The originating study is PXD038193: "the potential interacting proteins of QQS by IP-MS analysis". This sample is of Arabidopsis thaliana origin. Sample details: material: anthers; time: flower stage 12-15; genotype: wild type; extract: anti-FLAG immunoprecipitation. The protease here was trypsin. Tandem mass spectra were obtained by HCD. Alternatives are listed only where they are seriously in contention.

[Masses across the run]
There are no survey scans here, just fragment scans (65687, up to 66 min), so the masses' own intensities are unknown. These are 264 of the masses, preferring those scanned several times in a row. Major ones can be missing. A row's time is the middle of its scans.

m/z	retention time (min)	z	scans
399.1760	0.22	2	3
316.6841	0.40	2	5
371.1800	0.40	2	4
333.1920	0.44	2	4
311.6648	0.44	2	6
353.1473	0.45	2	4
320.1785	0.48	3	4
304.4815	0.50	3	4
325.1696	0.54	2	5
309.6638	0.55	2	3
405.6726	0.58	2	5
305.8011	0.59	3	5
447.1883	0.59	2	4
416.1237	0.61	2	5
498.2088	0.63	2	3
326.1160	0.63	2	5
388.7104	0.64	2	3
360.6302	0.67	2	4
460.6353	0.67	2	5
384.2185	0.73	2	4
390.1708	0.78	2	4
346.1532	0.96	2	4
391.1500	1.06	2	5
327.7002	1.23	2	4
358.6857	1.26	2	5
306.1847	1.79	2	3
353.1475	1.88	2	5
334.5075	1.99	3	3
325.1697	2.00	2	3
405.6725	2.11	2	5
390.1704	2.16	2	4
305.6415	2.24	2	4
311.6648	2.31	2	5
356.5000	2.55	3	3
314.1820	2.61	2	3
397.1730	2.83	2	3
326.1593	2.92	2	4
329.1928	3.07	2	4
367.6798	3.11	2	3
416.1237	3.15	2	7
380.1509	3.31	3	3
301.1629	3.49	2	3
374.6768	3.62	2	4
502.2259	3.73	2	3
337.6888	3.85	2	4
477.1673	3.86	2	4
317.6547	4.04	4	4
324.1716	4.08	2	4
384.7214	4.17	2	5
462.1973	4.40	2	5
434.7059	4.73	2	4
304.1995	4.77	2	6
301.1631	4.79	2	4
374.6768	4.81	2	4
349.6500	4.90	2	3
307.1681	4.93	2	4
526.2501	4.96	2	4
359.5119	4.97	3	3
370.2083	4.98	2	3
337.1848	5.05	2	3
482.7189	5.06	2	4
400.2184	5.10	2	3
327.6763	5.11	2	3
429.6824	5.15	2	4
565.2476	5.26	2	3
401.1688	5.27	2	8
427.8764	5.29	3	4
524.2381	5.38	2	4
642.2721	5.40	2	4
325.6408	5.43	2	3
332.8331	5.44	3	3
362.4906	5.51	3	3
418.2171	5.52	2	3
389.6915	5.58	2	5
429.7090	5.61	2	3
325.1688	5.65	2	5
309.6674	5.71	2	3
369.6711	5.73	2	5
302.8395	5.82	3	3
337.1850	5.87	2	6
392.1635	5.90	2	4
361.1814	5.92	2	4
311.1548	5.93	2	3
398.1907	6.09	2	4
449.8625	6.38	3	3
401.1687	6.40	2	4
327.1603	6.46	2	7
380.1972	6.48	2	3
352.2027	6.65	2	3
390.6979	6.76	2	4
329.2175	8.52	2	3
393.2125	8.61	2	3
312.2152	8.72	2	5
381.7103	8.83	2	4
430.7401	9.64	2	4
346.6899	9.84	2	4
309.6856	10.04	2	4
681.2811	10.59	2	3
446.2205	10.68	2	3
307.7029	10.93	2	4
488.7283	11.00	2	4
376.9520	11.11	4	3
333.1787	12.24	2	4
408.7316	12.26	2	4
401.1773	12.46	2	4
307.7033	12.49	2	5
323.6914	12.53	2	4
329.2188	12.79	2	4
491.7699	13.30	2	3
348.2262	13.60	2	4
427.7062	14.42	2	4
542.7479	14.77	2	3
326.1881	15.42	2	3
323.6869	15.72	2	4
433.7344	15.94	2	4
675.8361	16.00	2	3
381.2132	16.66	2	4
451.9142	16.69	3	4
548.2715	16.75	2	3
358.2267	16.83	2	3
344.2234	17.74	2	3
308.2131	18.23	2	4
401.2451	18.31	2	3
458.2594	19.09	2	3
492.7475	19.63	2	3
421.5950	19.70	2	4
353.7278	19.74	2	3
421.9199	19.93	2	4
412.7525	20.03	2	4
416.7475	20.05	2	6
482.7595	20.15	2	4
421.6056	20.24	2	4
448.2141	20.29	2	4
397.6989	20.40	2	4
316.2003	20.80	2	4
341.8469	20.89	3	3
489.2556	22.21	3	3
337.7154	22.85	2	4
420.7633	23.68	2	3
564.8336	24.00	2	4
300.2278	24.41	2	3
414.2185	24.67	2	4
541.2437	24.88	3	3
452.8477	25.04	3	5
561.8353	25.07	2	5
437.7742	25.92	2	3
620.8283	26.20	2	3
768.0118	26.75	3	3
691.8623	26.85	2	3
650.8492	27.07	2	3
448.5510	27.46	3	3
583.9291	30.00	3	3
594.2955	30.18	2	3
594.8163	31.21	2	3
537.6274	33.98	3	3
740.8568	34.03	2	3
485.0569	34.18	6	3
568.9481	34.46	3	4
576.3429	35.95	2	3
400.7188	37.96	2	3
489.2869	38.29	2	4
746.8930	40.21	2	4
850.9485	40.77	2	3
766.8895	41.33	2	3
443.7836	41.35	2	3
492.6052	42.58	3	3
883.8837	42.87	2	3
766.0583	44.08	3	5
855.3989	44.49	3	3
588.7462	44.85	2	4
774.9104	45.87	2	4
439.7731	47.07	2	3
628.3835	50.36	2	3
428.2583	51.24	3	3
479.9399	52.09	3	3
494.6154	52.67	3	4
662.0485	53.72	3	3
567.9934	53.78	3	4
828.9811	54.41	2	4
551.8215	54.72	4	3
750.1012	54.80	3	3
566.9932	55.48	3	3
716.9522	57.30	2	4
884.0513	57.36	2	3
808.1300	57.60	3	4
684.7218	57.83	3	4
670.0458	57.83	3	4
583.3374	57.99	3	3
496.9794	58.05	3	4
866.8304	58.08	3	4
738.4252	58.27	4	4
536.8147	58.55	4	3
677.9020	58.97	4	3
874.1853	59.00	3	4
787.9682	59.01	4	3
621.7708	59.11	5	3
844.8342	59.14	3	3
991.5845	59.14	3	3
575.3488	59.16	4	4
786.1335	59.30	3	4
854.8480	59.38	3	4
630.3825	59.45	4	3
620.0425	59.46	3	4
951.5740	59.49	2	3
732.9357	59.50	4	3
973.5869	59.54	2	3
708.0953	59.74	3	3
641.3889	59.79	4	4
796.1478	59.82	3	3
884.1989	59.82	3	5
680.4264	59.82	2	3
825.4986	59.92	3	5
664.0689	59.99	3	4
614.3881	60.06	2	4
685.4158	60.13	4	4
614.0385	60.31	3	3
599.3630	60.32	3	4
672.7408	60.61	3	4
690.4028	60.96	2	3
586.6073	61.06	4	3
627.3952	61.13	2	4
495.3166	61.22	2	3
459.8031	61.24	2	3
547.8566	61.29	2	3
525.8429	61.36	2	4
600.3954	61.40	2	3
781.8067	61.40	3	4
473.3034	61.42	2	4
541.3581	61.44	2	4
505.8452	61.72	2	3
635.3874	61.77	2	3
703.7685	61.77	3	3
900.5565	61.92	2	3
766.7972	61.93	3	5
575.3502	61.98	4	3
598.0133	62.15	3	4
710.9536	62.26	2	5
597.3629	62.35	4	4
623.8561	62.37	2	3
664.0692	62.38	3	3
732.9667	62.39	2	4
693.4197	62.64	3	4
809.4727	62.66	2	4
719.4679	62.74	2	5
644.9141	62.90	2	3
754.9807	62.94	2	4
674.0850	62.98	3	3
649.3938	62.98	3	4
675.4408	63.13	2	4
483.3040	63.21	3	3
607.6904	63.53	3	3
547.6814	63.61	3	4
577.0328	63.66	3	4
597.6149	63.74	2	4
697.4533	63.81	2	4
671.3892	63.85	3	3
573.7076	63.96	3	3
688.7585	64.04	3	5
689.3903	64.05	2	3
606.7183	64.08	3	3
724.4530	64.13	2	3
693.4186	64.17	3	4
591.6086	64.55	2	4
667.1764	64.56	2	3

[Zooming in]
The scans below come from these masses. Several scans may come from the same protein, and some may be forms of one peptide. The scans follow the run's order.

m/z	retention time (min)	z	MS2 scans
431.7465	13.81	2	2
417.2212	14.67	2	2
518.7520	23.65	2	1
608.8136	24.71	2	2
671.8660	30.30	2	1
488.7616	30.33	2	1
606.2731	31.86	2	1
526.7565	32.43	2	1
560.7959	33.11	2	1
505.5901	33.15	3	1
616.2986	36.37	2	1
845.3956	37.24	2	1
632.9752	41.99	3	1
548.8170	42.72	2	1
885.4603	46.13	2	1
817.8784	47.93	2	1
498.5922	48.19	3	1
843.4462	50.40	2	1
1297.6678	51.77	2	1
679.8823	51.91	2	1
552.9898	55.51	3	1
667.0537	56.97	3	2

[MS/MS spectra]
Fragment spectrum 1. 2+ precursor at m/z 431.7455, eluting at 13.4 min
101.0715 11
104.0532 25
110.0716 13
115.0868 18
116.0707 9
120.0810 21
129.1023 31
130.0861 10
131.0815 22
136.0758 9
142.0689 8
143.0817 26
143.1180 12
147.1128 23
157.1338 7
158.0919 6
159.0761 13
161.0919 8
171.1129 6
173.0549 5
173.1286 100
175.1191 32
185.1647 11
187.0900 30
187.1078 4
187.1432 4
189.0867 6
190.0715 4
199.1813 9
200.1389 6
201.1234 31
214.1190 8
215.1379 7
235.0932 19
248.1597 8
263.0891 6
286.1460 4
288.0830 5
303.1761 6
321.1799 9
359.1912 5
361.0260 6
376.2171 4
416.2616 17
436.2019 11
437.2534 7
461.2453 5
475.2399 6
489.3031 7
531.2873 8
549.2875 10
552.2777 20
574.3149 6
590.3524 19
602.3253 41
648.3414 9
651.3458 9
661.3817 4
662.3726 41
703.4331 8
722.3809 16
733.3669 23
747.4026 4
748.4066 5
Match: TVLLDSSK
ID confidence: 0.99
Source protein: Beta-fructofuranosidase, insoluble isoenzyme CWINV4 (CWINV4, Q8W413)
Peak annotations: 173.13: a2, 662.37: y6, 201.12: b2, 129.10: y1-H2O, 147.11: y1, 436.20: y4, 130.09: y1-NH3, 549.29: y5, 321.18: y3

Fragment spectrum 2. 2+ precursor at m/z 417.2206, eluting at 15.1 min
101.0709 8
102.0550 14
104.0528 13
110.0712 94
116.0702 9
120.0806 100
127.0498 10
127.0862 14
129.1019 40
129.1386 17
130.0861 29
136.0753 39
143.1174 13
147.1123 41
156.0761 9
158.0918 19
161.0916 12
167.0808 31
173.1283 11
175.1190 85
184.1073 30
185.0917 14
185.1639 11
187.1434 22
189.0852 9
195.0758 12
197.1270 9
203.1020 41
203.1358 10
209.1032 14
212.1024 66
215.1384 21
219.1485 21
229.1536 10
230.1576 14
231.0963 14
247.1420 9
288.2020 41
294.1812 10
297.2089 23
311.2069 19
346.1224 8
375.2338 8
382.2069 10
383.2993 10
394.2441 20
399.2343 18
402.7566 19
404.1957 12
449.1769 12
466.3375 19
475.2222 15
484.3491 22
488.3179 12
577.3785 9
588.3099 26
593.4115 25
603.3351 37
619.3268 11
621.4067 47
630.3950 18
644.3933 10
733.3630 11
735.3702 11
Match: TEDLLSR
ID confidence: 0.95
Source protein: Uncharacterized protein (C24_LOCUS13025, A0A5S9XD64)
Peak annotations: 175.12: y1, 203.10: a2, 158.09: y1-NH3, 231.10: b2, 102.06: imm. E, 488.32: y4, 346.12: b3, 375.23: y3

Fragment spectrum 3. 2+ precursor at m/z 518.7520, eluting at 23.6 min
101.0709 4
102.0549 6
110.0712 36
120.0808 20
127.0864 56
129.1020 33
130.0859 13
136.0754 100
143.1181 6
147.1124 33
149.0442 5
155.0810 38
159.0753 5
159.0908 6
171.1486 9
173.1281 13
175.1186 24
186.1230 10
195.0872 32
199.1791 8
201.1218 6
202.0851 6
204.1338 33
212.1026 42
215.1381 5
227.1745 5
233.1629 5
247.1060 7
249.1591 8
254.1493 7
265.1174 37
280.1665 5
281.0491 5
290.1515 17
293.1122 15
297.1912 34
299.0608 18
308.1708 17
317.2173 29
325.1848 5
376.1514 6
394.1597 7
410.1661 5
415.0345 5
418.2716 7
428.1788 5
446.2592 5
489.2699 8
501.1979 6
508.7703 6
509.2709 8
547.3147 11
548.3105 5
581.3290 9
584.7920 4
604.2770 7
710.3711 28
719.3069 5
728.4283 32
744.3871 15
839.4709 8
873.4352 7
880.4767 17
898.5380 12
Match: YEYYTLGK
ID confidence: 0.99
Source protein: Beta-fructofuranosidase, insoluble isoenzyme CWINV4 (CWINV4, Q8W413)
Peak annotations: 136.08: imm. Y, 265.12: a2, 204.13: y2, 129.10: y1-H2O, 147.11: y1, 317.22: y3, 293.11: b2, 744.39: y6, 130.09: y1-NH3, 186.12: y2-H2O, 581.33: y5, 873.44: y7, 102.05: imm. E, 201.12: y4-NH3++, 428.18: a3

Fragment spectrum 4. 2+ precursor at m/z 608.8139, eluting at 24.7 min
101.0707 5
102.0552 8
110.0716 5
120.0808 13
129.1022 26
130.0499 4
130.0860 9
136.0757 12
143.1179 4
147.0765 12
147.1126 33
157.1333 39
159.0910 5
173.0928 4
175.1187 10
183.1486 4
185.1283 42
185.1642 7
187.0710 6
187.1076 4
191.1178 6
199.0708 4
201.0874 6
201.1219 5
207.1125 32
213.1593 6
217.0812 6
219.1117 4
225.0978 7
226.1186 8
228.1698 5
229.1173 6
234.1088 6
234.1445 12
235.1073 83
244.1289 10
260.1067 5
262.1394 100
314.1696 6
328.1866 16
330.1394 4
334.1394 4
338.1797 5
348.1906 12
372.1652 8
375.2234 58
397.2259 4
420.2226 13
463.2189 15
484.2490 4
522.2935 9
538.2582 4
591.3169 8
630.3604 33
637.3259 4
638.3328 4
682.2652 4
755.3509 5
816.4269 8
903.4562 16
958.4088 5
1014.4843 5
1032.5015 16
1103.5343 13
Match: IAESGEPLWSK
ID confidence: 0.99
Source protein: Uncharacterized protein (C24_LOCUS13025, A0A5S9XD64)
Peak annotations: 185.13: b2, 157.13: a2, 147.11: y1, 630.36: y5, 129.10: y1-H2O, 1032.50: y9, 903.46: y8, 420.22: y3, 1103.53: y10, 234.14: y2, 130.09: y1-NH3, 816.43: y7, 102.06: imm. E, 314.17: b3, 1014.48: y9-H2O, 159.09: imm. W, 397.23: int PLW

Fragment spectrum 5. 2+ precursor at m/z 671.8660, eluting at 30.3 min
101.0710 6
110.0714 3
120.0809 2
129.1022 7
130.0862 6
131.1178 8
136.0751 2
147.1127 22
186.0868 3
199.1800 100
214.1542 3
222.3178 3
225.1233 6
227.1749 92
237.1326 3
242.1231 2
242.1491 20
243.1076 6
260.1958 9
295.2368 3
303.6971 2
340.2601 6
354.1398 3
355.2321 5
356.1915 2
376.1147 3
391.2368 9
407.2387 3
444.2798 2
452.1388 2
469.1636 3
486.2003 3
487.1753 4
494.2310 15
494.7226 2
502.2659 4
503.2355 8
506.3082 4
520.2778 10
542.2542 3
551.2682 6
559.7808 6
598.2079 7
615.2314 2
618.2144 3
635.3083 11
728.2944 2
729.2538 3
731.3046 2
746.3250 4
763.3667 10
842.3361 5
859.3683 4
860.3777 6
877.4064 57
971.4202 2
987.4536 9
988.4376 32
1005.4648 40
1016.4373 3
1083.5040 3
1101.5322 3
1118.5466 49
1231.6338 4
Match: no confident match

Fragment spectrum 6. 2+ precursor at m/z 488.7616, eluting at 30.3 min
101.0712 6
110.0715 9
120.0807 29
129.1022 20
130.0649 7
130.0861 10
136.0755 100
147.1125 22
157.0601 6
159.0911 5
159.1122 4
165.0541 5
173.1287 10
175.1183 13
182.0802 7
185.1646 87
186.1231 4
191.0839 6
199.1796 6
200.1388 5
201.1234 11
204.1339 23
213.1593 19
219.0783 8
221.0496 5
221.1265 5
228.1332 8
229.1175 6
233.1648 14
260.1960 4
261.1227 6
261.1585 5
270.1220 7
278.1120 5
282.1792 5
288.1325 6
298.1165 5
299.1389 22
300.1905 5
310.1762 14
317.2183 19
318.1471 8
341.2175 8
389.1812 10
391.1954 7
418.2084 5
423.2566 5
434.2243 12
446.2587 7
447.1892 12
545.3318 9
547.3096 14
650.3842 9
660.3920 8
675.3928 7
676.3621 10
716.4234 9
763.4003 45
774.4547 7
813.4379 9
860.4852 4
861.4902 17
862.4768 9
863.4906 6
Match: EWILTEGK via the M+1 peak
ID confidence: 0.90
Source protein: Protein-ribulosamine 3-kinase, chloroplastic (At3g61080, Q9LEW8)
Peak annotations: 204.13: y2, 147.11: y1, 129.10: y1-H2O, 547.31: y5, 434.22: y4, 130.09: y1-NH3, 660.39: y6, 288.13: a2, 298.12: b2-H2O, 159.09: imm. W, 186.12: y2-H2O

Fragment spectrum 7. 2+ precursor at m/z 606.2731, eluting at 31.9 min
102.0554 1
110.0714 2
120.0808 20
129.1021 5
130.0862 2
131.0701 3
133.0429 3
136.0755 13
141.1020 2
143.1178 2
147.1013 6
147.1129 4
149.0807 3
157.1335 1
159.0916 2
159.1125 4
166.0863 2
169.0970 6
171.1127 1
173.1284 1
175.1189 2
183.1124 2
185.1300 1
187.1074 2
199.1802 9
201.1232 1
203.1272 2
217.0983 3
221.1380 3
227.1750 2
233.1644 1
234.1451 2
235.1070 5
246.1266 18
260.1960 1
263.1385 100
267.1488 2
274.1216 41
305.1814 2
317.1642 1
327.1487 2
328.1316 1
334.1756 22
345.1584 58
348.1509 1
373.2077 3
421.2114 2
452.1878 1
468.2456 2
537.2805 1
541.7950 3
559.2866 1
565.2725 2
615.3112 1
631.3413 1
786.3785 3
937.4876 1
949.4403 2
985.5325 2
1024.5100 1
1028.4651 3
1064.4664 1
Match: FDYGNFYASK
ID confidence: 0.90
Source protein: Beta-fructofuranosidase, insoluble isoenzyme CWINV4 (CWINV4, Q8W413)
Peak annotations: 120.08: imm. F, 136.08: imm. Y, 129.10: y1-H2O, 235.11: a2, 147.11: y1, 786.38: y7, 949.44: y8, 305.18: y3, 130.09: y1-NH3, 468.25: y4, 234.15: y2, 1064.47: y9, 615.31: y5

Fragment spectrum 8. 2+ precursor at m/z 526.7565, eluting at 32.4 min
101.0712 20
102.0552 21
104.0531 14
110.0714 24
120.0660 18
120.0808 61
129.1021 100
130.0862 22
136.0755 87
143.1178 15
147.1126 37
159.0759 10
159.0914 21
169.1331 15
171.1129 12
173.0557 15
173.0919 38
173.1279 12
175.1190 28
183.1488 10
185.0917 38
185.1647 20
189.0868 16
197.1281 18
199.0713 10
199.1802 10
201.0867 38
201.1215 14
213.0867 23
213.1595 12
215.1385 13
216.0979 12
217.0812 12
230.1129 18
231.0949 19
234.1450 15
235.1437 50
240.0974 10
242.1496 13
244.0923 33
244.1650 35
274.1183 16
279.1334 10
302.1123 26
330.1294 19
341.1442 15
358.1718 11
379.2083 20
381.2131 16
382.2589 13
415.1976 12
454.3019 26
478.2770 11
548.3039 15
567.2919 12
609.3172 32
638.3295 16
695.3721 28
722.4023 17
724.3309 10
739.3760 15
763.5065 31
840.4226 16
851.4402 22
Match: DPTTAWFSK
ID confidence: 0.99
Source protein: Beta-fructofuranosidase, insoluble isoenzyme CWINV4 (CWINV4, Q8W413)
Peak annotations: 129.10: y1-H2O, 120.08: imm. F, 185.09: a2, 147.11: y1, 213.09: b2, 130.09: y1-NH3, 159.09: imm. W, 381.21: y3, 638.33: y5, 840.42: y7, 234.15: y2, 739.38: y6, 567.29: y4

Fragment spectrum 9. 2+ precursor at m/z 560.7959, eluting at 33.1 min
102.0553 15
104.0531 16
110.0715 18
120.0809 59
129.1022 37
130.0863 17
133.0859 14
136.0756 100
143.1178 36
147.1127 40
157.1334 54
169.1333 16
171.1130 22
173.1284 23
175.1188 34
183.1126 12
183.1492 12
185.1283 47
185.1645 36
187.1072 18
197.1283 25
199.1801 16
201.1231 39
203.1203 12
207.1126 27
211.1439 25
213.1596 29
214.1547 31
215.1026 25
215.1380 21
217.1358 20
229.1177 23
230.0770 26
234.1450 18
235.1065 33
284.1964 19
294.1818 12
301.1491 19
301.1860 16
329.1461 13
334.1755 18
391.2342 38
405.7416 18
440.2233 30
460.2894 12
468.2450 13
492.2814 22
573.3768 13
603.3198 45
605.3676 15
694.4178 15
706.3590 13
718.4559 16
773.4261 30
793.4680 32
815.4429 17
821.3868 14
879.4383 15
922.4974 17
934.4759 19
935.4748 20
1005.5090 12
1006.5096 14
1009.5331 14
Match: GDTEIITPFK
ID confidence: 0.90
Source protein: Uncharacterized protein (C24_LOCUS13025, A0A5S9XD64)
Peak annotations: 120.08: imm. F, 147.11: y1, 391.23: y3, 129.10: y1-H2O, 492.28: y4, 130.09: y1-NH3, 718.46: y6, 605.37: y5, 102.06: imm. E, 294.18: y2

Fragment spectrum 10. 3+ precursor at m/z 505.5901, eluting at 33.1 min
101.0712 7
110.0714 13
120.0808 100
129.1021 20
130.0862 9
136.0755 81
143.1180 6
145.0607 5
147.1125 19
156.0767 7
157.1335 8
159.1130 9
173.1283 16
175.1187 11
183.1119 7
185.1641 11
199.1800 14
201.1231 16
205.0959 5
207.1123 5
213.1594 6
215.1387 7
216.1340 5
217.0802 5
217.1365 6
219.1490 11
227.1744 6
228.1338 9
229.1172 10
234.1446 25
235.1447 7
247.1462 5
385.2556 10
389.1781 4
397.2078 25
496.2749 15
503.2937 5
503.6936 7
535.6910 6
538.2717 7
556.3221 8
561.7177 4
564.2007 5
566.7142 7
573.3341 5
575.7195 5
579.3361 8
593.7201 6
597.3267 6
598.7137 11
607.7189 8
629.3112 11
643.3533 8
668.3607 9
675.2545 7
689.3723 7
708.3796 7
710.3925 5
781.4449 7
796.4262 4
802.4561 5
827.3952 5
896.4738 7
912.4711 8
Match: SGLGC[Carbamidomethyl]THLWLQSR
ID confidence: 0.90
Source protein: Uncharacterized protein (C24_LOCUS13025, A0A5S9XD64)
Peak annotations: 110.07: imm. H, 629.31: y10++, 175.12: y1, 689.37: y5, 101.07: imm. Q, 802.46: y6, 503.29: y4, 145.06: b2

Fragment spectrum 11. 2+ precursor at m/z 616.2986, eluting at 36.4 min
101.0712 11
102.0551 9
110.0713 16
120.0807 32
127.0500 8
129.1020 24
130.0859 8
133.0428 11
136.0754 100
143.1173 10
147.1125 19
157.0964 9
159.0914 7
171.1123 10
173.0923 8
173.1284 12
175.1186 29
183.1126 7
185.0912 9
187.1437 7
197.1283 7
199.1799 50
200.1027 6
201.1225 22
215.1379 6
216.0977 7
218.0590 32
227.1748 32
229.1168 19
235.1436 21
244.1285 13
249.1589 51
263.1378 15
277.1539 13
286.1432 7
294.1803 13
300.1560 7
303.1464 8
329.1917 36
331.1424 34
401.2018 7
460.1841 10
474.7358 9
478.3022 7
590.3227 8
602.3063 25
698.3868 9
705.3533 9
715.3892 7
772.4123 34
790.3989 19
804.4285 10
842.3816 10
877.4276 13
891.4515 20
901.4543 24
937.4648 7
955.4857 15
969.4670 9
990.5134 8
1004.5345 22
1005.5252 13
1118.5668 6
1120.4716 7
Match: C[Carbamidomethyl]GLEGIC[Carbamidomethyl]IPGR
ID confidence: 0.99
Source protein: Uncharacterized protein (C24_LOCUS13025, A0A5S9XD64)
Peak annotations: 329.19: y3, 772.41: y7, 331.14: b3, 218.06: b2, 175.12: y1, 602.31: y5, 901.45: y8, 133.04: a1, 460.18: b4, 102.06: imm. E, 303.15: a3, 300.16: int GLE, 715.39: y6

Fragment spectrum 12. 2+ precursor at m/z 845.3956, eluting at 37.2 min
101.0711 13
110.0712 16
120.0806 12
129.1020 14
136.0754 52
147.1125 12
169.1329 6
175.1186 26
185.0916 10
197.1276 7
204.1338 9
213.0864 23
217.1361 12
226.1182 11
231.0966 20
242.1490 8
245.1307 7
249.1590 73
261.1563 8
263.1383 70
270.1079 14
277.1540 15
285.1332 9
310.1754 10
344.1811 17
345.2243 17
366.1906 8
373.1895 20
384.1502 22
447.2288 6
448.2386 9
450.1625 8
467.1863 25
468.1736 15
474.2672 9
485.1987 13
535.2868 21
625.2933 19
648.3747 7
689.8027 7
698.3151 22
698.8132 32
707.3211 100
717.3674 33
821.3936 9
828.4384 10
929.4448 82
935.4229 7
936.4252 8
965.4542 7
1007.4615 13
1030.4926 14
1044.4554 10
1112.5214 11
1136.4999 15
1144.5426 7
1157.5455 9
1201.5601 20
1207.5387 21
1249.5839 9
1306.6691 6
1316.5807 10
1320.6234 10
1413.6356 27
Match: YIPDGNTPDGWEGLR
ID confidence: 0.99
Source protein: Beta-fructofuranosidase, insoluble isoenzyme CWINV4 (CWINV4, Q8W413)
Peak annotations: 707.32: y13++, 929.44: y8, 249.16: a2, 136.08: imm. Y, 717.37: y6, 698.81: y13-NH3++, 1413.64: y13, 175.12: y1, 213.09: int PD, 698.32: y13-H2O++, 384.15: int PDGN, 1201.56: y11, 345.22: y3, 277.15: b2, 270.11: int PDG, 1030.49: y9, 485.20: int PDGNT, 1316.58: y12, 185.09: int PD-CO, 474.27: y4, 1144.54: y10

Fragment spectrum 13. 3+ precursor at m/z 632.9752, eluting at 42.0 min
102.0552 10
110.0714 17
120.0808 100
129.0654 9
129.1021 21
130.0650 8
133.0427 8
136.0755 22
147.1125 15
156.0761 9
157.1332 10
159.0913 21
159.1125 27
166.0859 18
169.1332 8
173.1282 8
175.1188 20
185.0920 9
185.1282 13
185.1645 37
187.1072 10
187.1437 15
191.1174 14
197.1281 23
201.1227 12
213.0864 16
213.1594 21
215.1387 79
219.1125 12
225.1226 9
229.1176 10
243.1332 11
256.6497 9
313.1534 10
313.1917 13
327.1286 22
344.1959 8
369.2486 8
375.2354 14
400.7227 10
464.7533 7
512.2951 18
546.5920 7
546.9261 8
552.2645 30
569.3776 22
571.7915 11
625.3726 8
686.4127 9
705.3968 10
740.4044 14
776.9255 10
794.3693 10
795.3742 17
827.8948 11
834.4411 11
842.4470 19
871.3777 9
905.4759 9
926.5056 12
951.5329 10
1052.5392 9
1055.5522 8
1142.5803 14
Match: EIPDNWSESVDIHSLR
ID confidence: 0.99
Source protein: Uncharacterized protein (C24_LOCUS13025, A0A5S9XD64)
Peak annotations: 215.14: a2, 552.26: y14+++, 327.13: int PDN, 159.09: imm. W, 175.12: y1, 512.30: y4, 110.07: imm. H, 375.24: y3, 740.40: y6, 1142.58: y10, 313.19: y5++, 926.51: y8, 827.89: y14++, 243.13: b2, 571.79: y10++, 102.06: a1, 256.65: y4++, 225.12: b2-H2O, 1055.55: y9, 625.37: y5

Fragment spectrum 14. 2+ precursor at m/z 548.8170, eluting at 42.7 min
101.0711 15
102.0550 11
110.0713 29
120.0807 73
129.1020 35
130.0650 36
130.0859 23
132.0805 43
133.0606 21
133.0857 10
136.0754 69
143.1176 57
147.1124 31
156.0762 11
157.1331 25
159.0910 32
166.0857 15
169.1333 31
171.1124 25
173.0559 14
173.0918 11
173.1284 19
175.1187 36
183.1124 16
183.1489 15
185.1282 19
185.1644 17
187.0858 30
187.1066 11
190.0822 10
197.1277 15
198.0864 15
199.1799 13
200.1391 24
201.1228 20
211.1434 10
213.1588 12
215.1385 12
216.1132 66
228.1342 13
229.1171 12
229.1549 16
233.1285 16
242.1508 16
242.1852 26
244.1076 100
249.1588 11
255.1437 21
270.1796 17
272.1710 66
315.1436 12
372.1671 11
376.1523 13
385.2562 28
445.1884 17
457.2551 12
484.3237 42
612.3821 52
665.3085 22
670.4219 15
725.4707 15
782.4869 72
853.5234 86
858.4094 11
Match: GWAGLQVIPR
ID confidence: 0.99
Source protein: Beta-fructofuranosidase, insoluble isoenzyme CWINV4 (CWINV4, Q8W413)
Peak annotations: 244.11: b2, 853.52: y8, 782.49: y7, 216.11: a2, 272.17: y2, 612.38: y5, 484.32: y4, 175.12: y1, 159.09: imm. W, 385.26: y3, 255.14: y2-NH3, 242.15: int AGL, 101.07: imm. Q, 725.47: y6, 315.14: b3, 372.17: b4

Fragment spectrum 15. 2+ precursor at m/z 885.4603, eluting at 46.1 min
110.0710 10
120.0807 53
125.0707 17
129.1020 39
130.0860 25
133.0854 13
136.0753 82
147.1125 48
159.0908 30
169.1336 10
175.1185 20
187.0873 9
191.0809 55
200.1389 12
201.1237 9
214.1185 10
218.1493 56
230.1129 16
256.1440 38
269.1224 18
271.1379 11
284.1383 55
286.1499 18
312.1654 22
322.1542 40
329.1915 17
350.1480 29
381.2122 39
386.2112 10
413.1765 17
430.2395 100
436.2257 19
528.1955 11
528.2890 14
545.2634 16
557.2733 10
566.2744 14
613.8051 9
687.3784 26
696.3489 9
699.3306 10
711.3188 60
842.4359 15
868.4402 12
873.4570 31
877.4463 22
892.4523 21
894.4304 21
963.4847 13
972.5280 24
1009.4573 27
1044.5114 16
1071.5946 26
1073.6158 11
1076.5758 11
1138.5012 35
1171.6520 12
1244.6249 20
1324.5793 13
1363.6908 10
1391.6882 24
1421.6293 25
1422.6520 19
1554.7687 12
Match: VNGAEEVVVWGTGSPLR
ID confidence: 0.90
Source protein: GDP-L-fucose synthase 1 (GER1, O49213)
Peak annotations: 873.46: y8, 159.09: imm. W, 687.38: y7, 1071.59: y10, 972.53: y9, 175.12: y1, 271.14: b3, 699.33: b7, 214.12: b2

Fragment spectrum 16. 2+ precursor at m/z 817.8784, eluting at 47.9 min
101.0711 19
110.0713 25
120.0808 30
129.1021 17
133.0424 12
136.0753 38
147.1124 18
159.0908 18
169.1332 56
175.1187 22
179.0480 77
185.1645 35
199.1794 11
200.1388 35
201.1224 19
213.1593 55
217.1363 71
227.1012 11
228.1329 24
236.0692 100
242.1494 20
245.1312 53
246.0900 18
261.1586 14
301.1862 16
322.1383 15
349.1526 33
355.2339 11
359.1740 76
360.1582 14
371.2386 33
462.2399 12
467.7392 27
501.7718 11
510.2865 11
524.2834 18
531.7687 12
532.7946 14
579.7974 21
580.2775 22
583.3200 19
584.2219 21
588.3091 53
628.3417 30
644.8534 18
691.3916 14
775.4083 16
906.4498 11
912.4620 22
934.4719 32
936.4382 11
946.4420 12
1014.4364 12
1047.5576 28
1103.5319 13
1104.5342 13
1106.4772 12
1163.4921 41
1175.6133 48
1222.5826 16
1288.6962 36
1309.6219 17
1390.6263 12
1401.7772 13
Match: LMNLGC[Carbamidomethyl]ATGHPSFVM
ID confidence: 0.90
Source protein: Adenosylhomocysteinase 1 (SAHH1, O23255) (or a close relative)
Peak annotations: 359.17: b3, 217.14: a2, 245.13: b2, 1163.49: y11, 120.08: imm. F, 110.07: imm. H, 580.28: y5, 1106.48: y10, 1390.63: y13, 133.04: imm. C(cam), 946.44: y9

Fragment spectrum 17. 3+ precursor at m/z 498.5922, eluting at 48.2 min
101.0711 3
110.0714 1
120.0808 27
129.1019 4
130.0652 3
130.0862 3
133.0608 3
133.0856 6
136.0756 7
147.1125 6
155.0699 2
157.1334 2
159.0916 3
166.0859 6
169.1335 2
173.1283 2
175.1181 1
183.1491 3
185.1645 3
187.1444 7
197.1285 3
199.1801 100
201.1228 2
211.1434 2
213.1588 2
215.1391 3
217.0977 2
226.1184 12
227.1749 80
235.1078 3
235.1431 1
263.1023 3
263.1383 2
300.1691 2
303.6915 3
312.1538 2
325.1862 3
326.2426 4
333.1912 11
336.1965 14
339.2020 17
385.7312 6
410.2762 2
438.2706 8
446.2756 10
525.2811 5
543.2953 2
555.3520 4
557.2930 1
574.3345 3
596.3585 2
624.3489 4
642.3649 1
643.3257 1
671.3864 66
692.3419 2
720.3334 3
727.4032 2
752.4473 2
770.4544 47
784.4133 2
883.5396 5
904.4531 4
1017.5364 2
Match: FDTIIGSFTHLDK
ID confidence: 0.90
Source protein: ARM repeat superfamily protein (Q9LHK2)
Peak annotations: 120.08: imm. F, 147.11: y1, 904.45: y8, 129.10: y1-H2O, 235.11: a2, 130.09: y1-NH3, 263.10: b2, 1017.54: y9, 110.07: imm. H, 557.29: y10-NH3++

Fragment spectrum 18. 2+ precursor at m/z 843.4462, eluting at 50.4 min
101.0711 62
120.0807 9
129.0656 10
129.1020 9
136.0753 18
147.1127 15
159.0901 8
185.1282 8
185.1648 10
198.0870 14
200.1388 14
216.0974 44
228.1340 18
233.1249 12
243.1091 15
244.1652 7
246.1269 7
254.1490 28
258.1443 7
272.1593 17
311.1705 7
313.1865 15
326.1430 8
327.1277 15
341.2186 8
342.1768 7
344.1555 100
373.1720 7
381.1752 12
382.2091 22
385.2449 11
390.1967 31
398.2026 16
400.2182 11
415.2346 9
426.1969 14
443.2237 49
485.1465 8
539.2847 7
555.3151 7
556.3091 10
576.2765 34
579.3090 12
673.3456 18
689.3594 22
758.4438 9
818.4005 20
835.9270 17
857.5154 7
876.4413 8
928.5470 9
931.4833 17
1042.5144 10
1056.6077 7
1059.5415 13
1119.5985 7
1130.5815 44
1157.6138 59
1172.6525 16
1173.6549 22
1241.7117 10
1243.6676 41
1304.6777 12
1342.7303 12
Match: TNQVIAQLELWNEK
ID confidence: 0.99
Source protein: Adenosylhomocysteinase 1 (SAHH1, O23255) (or a close relative)
Peak annotations: 344.16: b3, 101.07: imm. Q, 443.22: b4, 216.10: b2, 1130.58: y9, 1243.67: y10, 576.28: y4, 390.20: y3, 689.36: y5, 818.40: y6, 228.13: int QV, 931.48: y7, 243.11: int NQ, 327.13: b3-NH3, 147.11: y1, 313.19: int IAQ, 426.20: b4-NH3, 200.14: int QV-CO, 198.09: b2-H2O, 1059.54: y8, 1342.73: y11, 1042.51: y8-NH3, 556.31: b5, 129.10: y1-H2O, 341.22: int QVI, 185.13: int IA, 159.09: imm. W, 326.14: b3-H2O, 258.14: y2-H2O, 539.28: b5-NH3, 342.18: int NQV, 373.17: y3-NH3

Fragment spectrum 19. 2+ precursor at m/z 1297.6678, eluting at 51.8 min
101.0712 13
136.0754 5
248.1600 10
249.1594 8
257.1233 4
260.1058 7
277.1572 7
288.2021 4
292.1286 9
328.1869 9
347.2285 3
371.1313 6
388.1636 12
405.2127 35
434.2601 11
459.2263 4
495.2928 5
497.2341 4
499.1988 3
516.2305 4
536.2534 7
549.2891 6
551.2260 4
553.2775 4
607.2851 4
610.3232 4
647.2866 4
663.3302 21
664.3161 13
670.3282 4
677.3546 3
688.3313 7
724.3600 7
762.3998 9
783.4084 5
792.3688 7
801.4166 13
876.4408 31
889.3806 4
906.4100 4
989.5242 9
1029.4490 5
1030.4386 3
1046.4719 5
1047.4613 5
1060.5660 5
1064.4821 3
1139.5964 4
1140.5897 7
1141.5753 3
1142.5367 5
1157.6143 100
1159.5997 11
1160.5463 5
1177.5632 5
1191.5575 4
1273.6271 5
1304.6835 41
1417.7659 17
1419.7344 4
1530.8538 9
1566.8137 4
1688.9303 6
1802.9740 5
Match: LYQMQQNGTLLFPAINVNDSVTK
ID confidence: 0.99
Source protein: Adenosylhomocysteinase 1 (SAHH1, O23255)
Peak annotations: 1157.61: y11, 1304.68: y12, 405.21: b3, 876.44: y8, 663.33: y6, 1417.77: y13, 664.32: b5, 101.07: imm. Q, 388.16: int QMQ, 1159.60: y21++, 434.26: y4, 248.16: y2, 762.40: y7, 989.52: y9, 292.13: int YQ, 1530.85: y14, 249.16: a2, 536.25: b4, 277.16: b2, 792.37: b6, 1140.59: y11-NH3, 260.11: int QM, 1688.93: y16, 549.29: y5, 1047.46: b9-NH3, 1160.55: b10-NH3, 1046.47: b9-H2O, 1177.56: b10, 1802.97: y17, 495.29: int PAINV, 1273.63: b11-NH3, 1060.57: y10, 136.08: imm. Y, 906.41: b7, 1139.60: y11-H2O, 257.12: int QQ, 889.38: b7-NH3, 647.29: b5-NH3, 551.23: int YQMQ, 347.23: y3, 1064.48: b9

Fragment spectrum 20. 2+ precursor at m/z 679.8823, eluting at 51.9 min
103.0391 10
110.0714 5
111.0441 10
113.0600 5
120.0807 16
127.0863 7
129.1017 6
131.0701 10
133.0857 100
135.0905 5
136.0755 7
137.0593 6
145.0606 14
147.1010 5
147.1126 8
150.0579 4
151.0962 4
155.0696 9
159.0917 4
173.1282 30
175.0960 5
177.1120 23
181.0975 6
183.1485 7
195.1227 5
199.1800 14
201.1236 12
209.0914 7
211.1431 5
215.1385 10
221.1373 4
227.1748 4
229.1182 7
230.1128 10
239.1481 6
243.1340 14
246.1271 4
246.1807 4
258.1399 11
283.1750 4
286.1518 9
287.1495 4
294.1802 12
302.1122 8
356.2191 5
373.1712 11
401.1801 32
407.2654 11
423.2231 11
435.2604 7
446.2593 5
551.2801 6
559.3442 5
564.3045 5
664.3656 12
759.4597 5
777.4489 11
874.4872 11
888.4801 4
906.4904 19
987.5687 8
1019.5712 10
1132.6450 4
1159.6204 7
Match: EPIIEILQFEK
ID confidence: 0.99
Source protein: Uncharacterized protein (C24_LOCUS13025, A0A5S9XD64)
Peak annotations: 906.49: y7, 120.08: imm. F, 664.37: y5, 423.22: y3, 777.45: y6, 1019.57: y8, 147.11: y1, 209.09: b2-H2O, 435.26: b4-H2O, 551.28: y4, 129.10: y1-H2O, 564.30: b5-H2O, 356.22: int IIE, 888.48: y7-H2O

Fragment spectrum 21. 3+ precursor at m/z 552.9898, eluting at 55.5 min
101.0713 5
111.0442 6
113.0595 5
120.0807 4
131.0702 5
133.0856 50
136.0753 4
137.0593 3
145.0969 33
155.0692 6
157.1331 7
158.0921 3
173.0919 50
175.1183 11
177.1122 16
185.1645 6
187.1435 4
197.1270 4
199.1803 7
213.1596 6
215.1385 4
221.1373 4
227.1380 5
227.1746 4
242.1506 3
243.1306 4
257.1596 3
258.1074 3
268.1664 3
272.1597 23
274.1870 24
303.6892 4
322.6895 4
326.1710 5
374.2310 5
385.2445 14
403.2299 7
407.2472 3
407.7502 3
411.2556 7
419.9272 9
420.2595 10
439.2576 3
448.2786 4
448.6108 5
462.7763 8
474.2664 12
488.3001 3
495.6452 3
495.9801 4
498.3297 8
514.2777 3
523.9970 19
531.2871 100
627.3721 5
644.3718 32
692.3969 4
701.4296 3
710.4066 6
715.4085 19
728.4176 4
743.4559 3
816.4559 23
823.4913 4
Match: TAVLIETLTALGAEVR
ID confidence: 0.99
Source protein: Adenosylhomocysteinase 1 (SAHH1, O23255) (or a close relative)
Peak annotations: 531.29: y5, 173.09: b2, 145.10: a2, 644.37: y6, 274.19: y2, 272.16: b3, 816.46: y8, 715.41: y7, 385.24: b4, 474.27: y4, 175.12: y1, 498.33: b5, 199.18: int LI-CO, 403.23: y3, 710.41: b7-H2O, 213.16: int VL, 185.16: int VL-CO, 627.37: b6, 227.17: int LI, 728.42: b7, 187.14: int TL-CO, 322.69: y6++, 215.14: int TL, 197.13: int TL-H2O, 823.49: b8-H2O, 258.11: int GAE, 158.09: y1-NH3, 257.16: y2-NH3, 242.15: int ALG

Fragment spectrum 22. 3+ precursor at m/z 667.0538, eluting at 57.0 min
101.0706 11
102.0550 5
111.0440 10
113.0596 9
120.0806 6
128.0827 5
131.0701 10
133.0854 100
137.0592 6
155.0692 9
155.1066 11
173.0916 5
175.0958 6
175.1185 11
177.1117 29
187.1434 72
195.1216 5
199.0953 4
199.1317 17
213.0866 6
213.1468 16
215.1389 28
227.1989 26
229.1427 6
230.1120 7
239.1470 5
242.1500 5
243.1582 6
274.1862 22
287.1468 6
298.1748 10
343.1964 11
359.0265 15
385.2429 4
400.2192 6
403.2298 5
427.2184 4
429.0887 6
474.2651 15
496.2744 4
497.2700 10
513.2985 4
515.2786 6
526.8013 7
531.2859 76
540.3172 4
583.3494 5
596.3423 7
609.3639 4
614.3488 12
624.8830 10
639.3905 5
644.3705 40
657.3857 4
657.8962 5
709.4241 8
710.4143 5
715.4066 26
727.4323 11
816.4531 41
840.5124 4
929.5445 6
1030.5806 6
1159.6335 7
Against scan 21, the neutral mass is about 342.19 Da heavier. Shared peaks include scan 21's y1, y2, y3, y4, y5, y6, y7 and y8. Shifted by that mass: scan 21's b2 to 515.28 (b5 here), b3 to 614.35 (b6 here), b4 to 727.43 (b7 here), b5 to 840.51 (b8 here).
Match: TIQTAVLIETLTALGAEVR
ID confidence: 0.99
Source protein: Adenosylhomocysteinase 1 (SAHH1, O23255) (or a close relative)
Peak annotations: 531.29: y5, 187.14: a2, 816.45: y8, 644.37: y6, 215.14: b2, 715.41: y7, 274.19: y2, 474.27: y4, 614.35: b6, 727.43: b7, 175.12: y1, 343.20: b3, 101.07: imm. Q, 497.27: b5-H2O, 709.42: b7-H2O, 230.11: int QT, 596.34: b6-H2O, 1159.63: y11, 929.54: y9, 515.28: b5, 1030.58: y10, 400.22: y8-NH3++, 242.15: int IQ, 403.23: y3, 173.09: int TA, 102.06: imm. E, 427.22: b4-NH3, 840.51: b8, 385.24: int TAVL

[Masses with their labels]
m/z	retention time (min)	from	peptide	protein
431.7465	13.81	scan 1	TVLLDSSK	CWINV4
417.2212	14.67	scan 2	TEDLLSR	Uncharacterized protein (A0A5S9XD64)
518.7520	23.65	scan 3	YEYYTLGK	CWINV4
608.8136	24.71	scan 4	IAESGEPLWSK	Uncharacterized protein (A0A5S9XD64)
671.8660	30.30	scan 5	unknown	-
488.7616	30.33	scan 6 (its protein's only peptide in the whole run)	EWILTEGK via the M+1 peak	At3g61080 (rests on one peptide)
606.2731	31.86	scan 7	FDYGNFYASK	CWINV4
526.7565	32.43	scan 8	DPTTAWFSK	CWINV4
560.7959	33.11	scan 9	GDTEIITPFK	Uncharacterized protein (A0A5S9XD64)
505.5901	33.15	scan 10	SGLGC[Carbamidomethyl]THLWLQSR	Uncharacterized protein (A0A5S9XD64)
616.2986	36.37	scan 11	C[Carbamidomethyl]GLEGIC[Carbamidomethyl]IPGR	Uncharacterized protein (A0A5S9XD64)
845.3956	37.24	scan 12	YIPDGNTPDGWEGLR	CWINV4
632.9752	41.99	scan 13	EIPDNWSESVDIHSLR	Uncharacterized protein (A0A5S9XD64)
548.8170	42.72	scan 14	GWAGLQVIPR	CWINV4
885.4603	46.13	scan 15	VNGAEEVVVWGTGSPLR	GER1
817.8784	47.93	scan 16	LMNLGC[Carbamidomethyl]ATGHPSFVM	SAHH1 (or a close relative)
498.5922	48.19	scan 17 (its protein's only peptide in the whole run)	FDTIIGSFTHLDK	ARM repeat superfamily protein (Q9LHK2) (rests on one peptide)
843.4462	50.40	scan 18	TNQVIAQLELWNEK	SAHH1 (or a close relative)
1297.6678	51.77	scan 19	LYQMQQNGTLLFPAINVNDSVTK	SAHH1
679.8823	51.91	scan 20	EPIIEILQFEK	Uncharacterized protein (A0A5S9XD64)
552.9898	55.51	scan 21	TAVLIETLTALGAEVR	SAHH1 (or a close relative)
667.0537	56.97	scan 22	TIQTAVLIETLTALGAEVR	SAHH1 (or a close relative)

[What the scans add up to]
- Scans 1, 3, 7, 8, 12 and 14: 6 peptides of Beta-fructofuranosidase, insoluble isoenzyme CWINV4 (CWINV4, Q8W413). These scans cover residues 188-196, 280-287, 295-319 and 348-365 of its 591 residues.
- Scans 2, 4, 9, 10, 11, 13 and 20: 7 peptides of Uncharacterized protein (C24_LOCUS13025, A0A5S9XD64). These scans cover residues 101-116, 140-149, 224-230, 240-250, 319-329, 467-477 and 765-777 of its 838 residues.
- Scans 16, 18, 19, 21 and 22: 5 peptides of Adenosylhomocysteinase 1 (SAHH1, O23255). These scans cover residues 64-82, 213-235, 395-409 and 414-427 of its 485 residues. 4 of the peptides could also come from a close relative.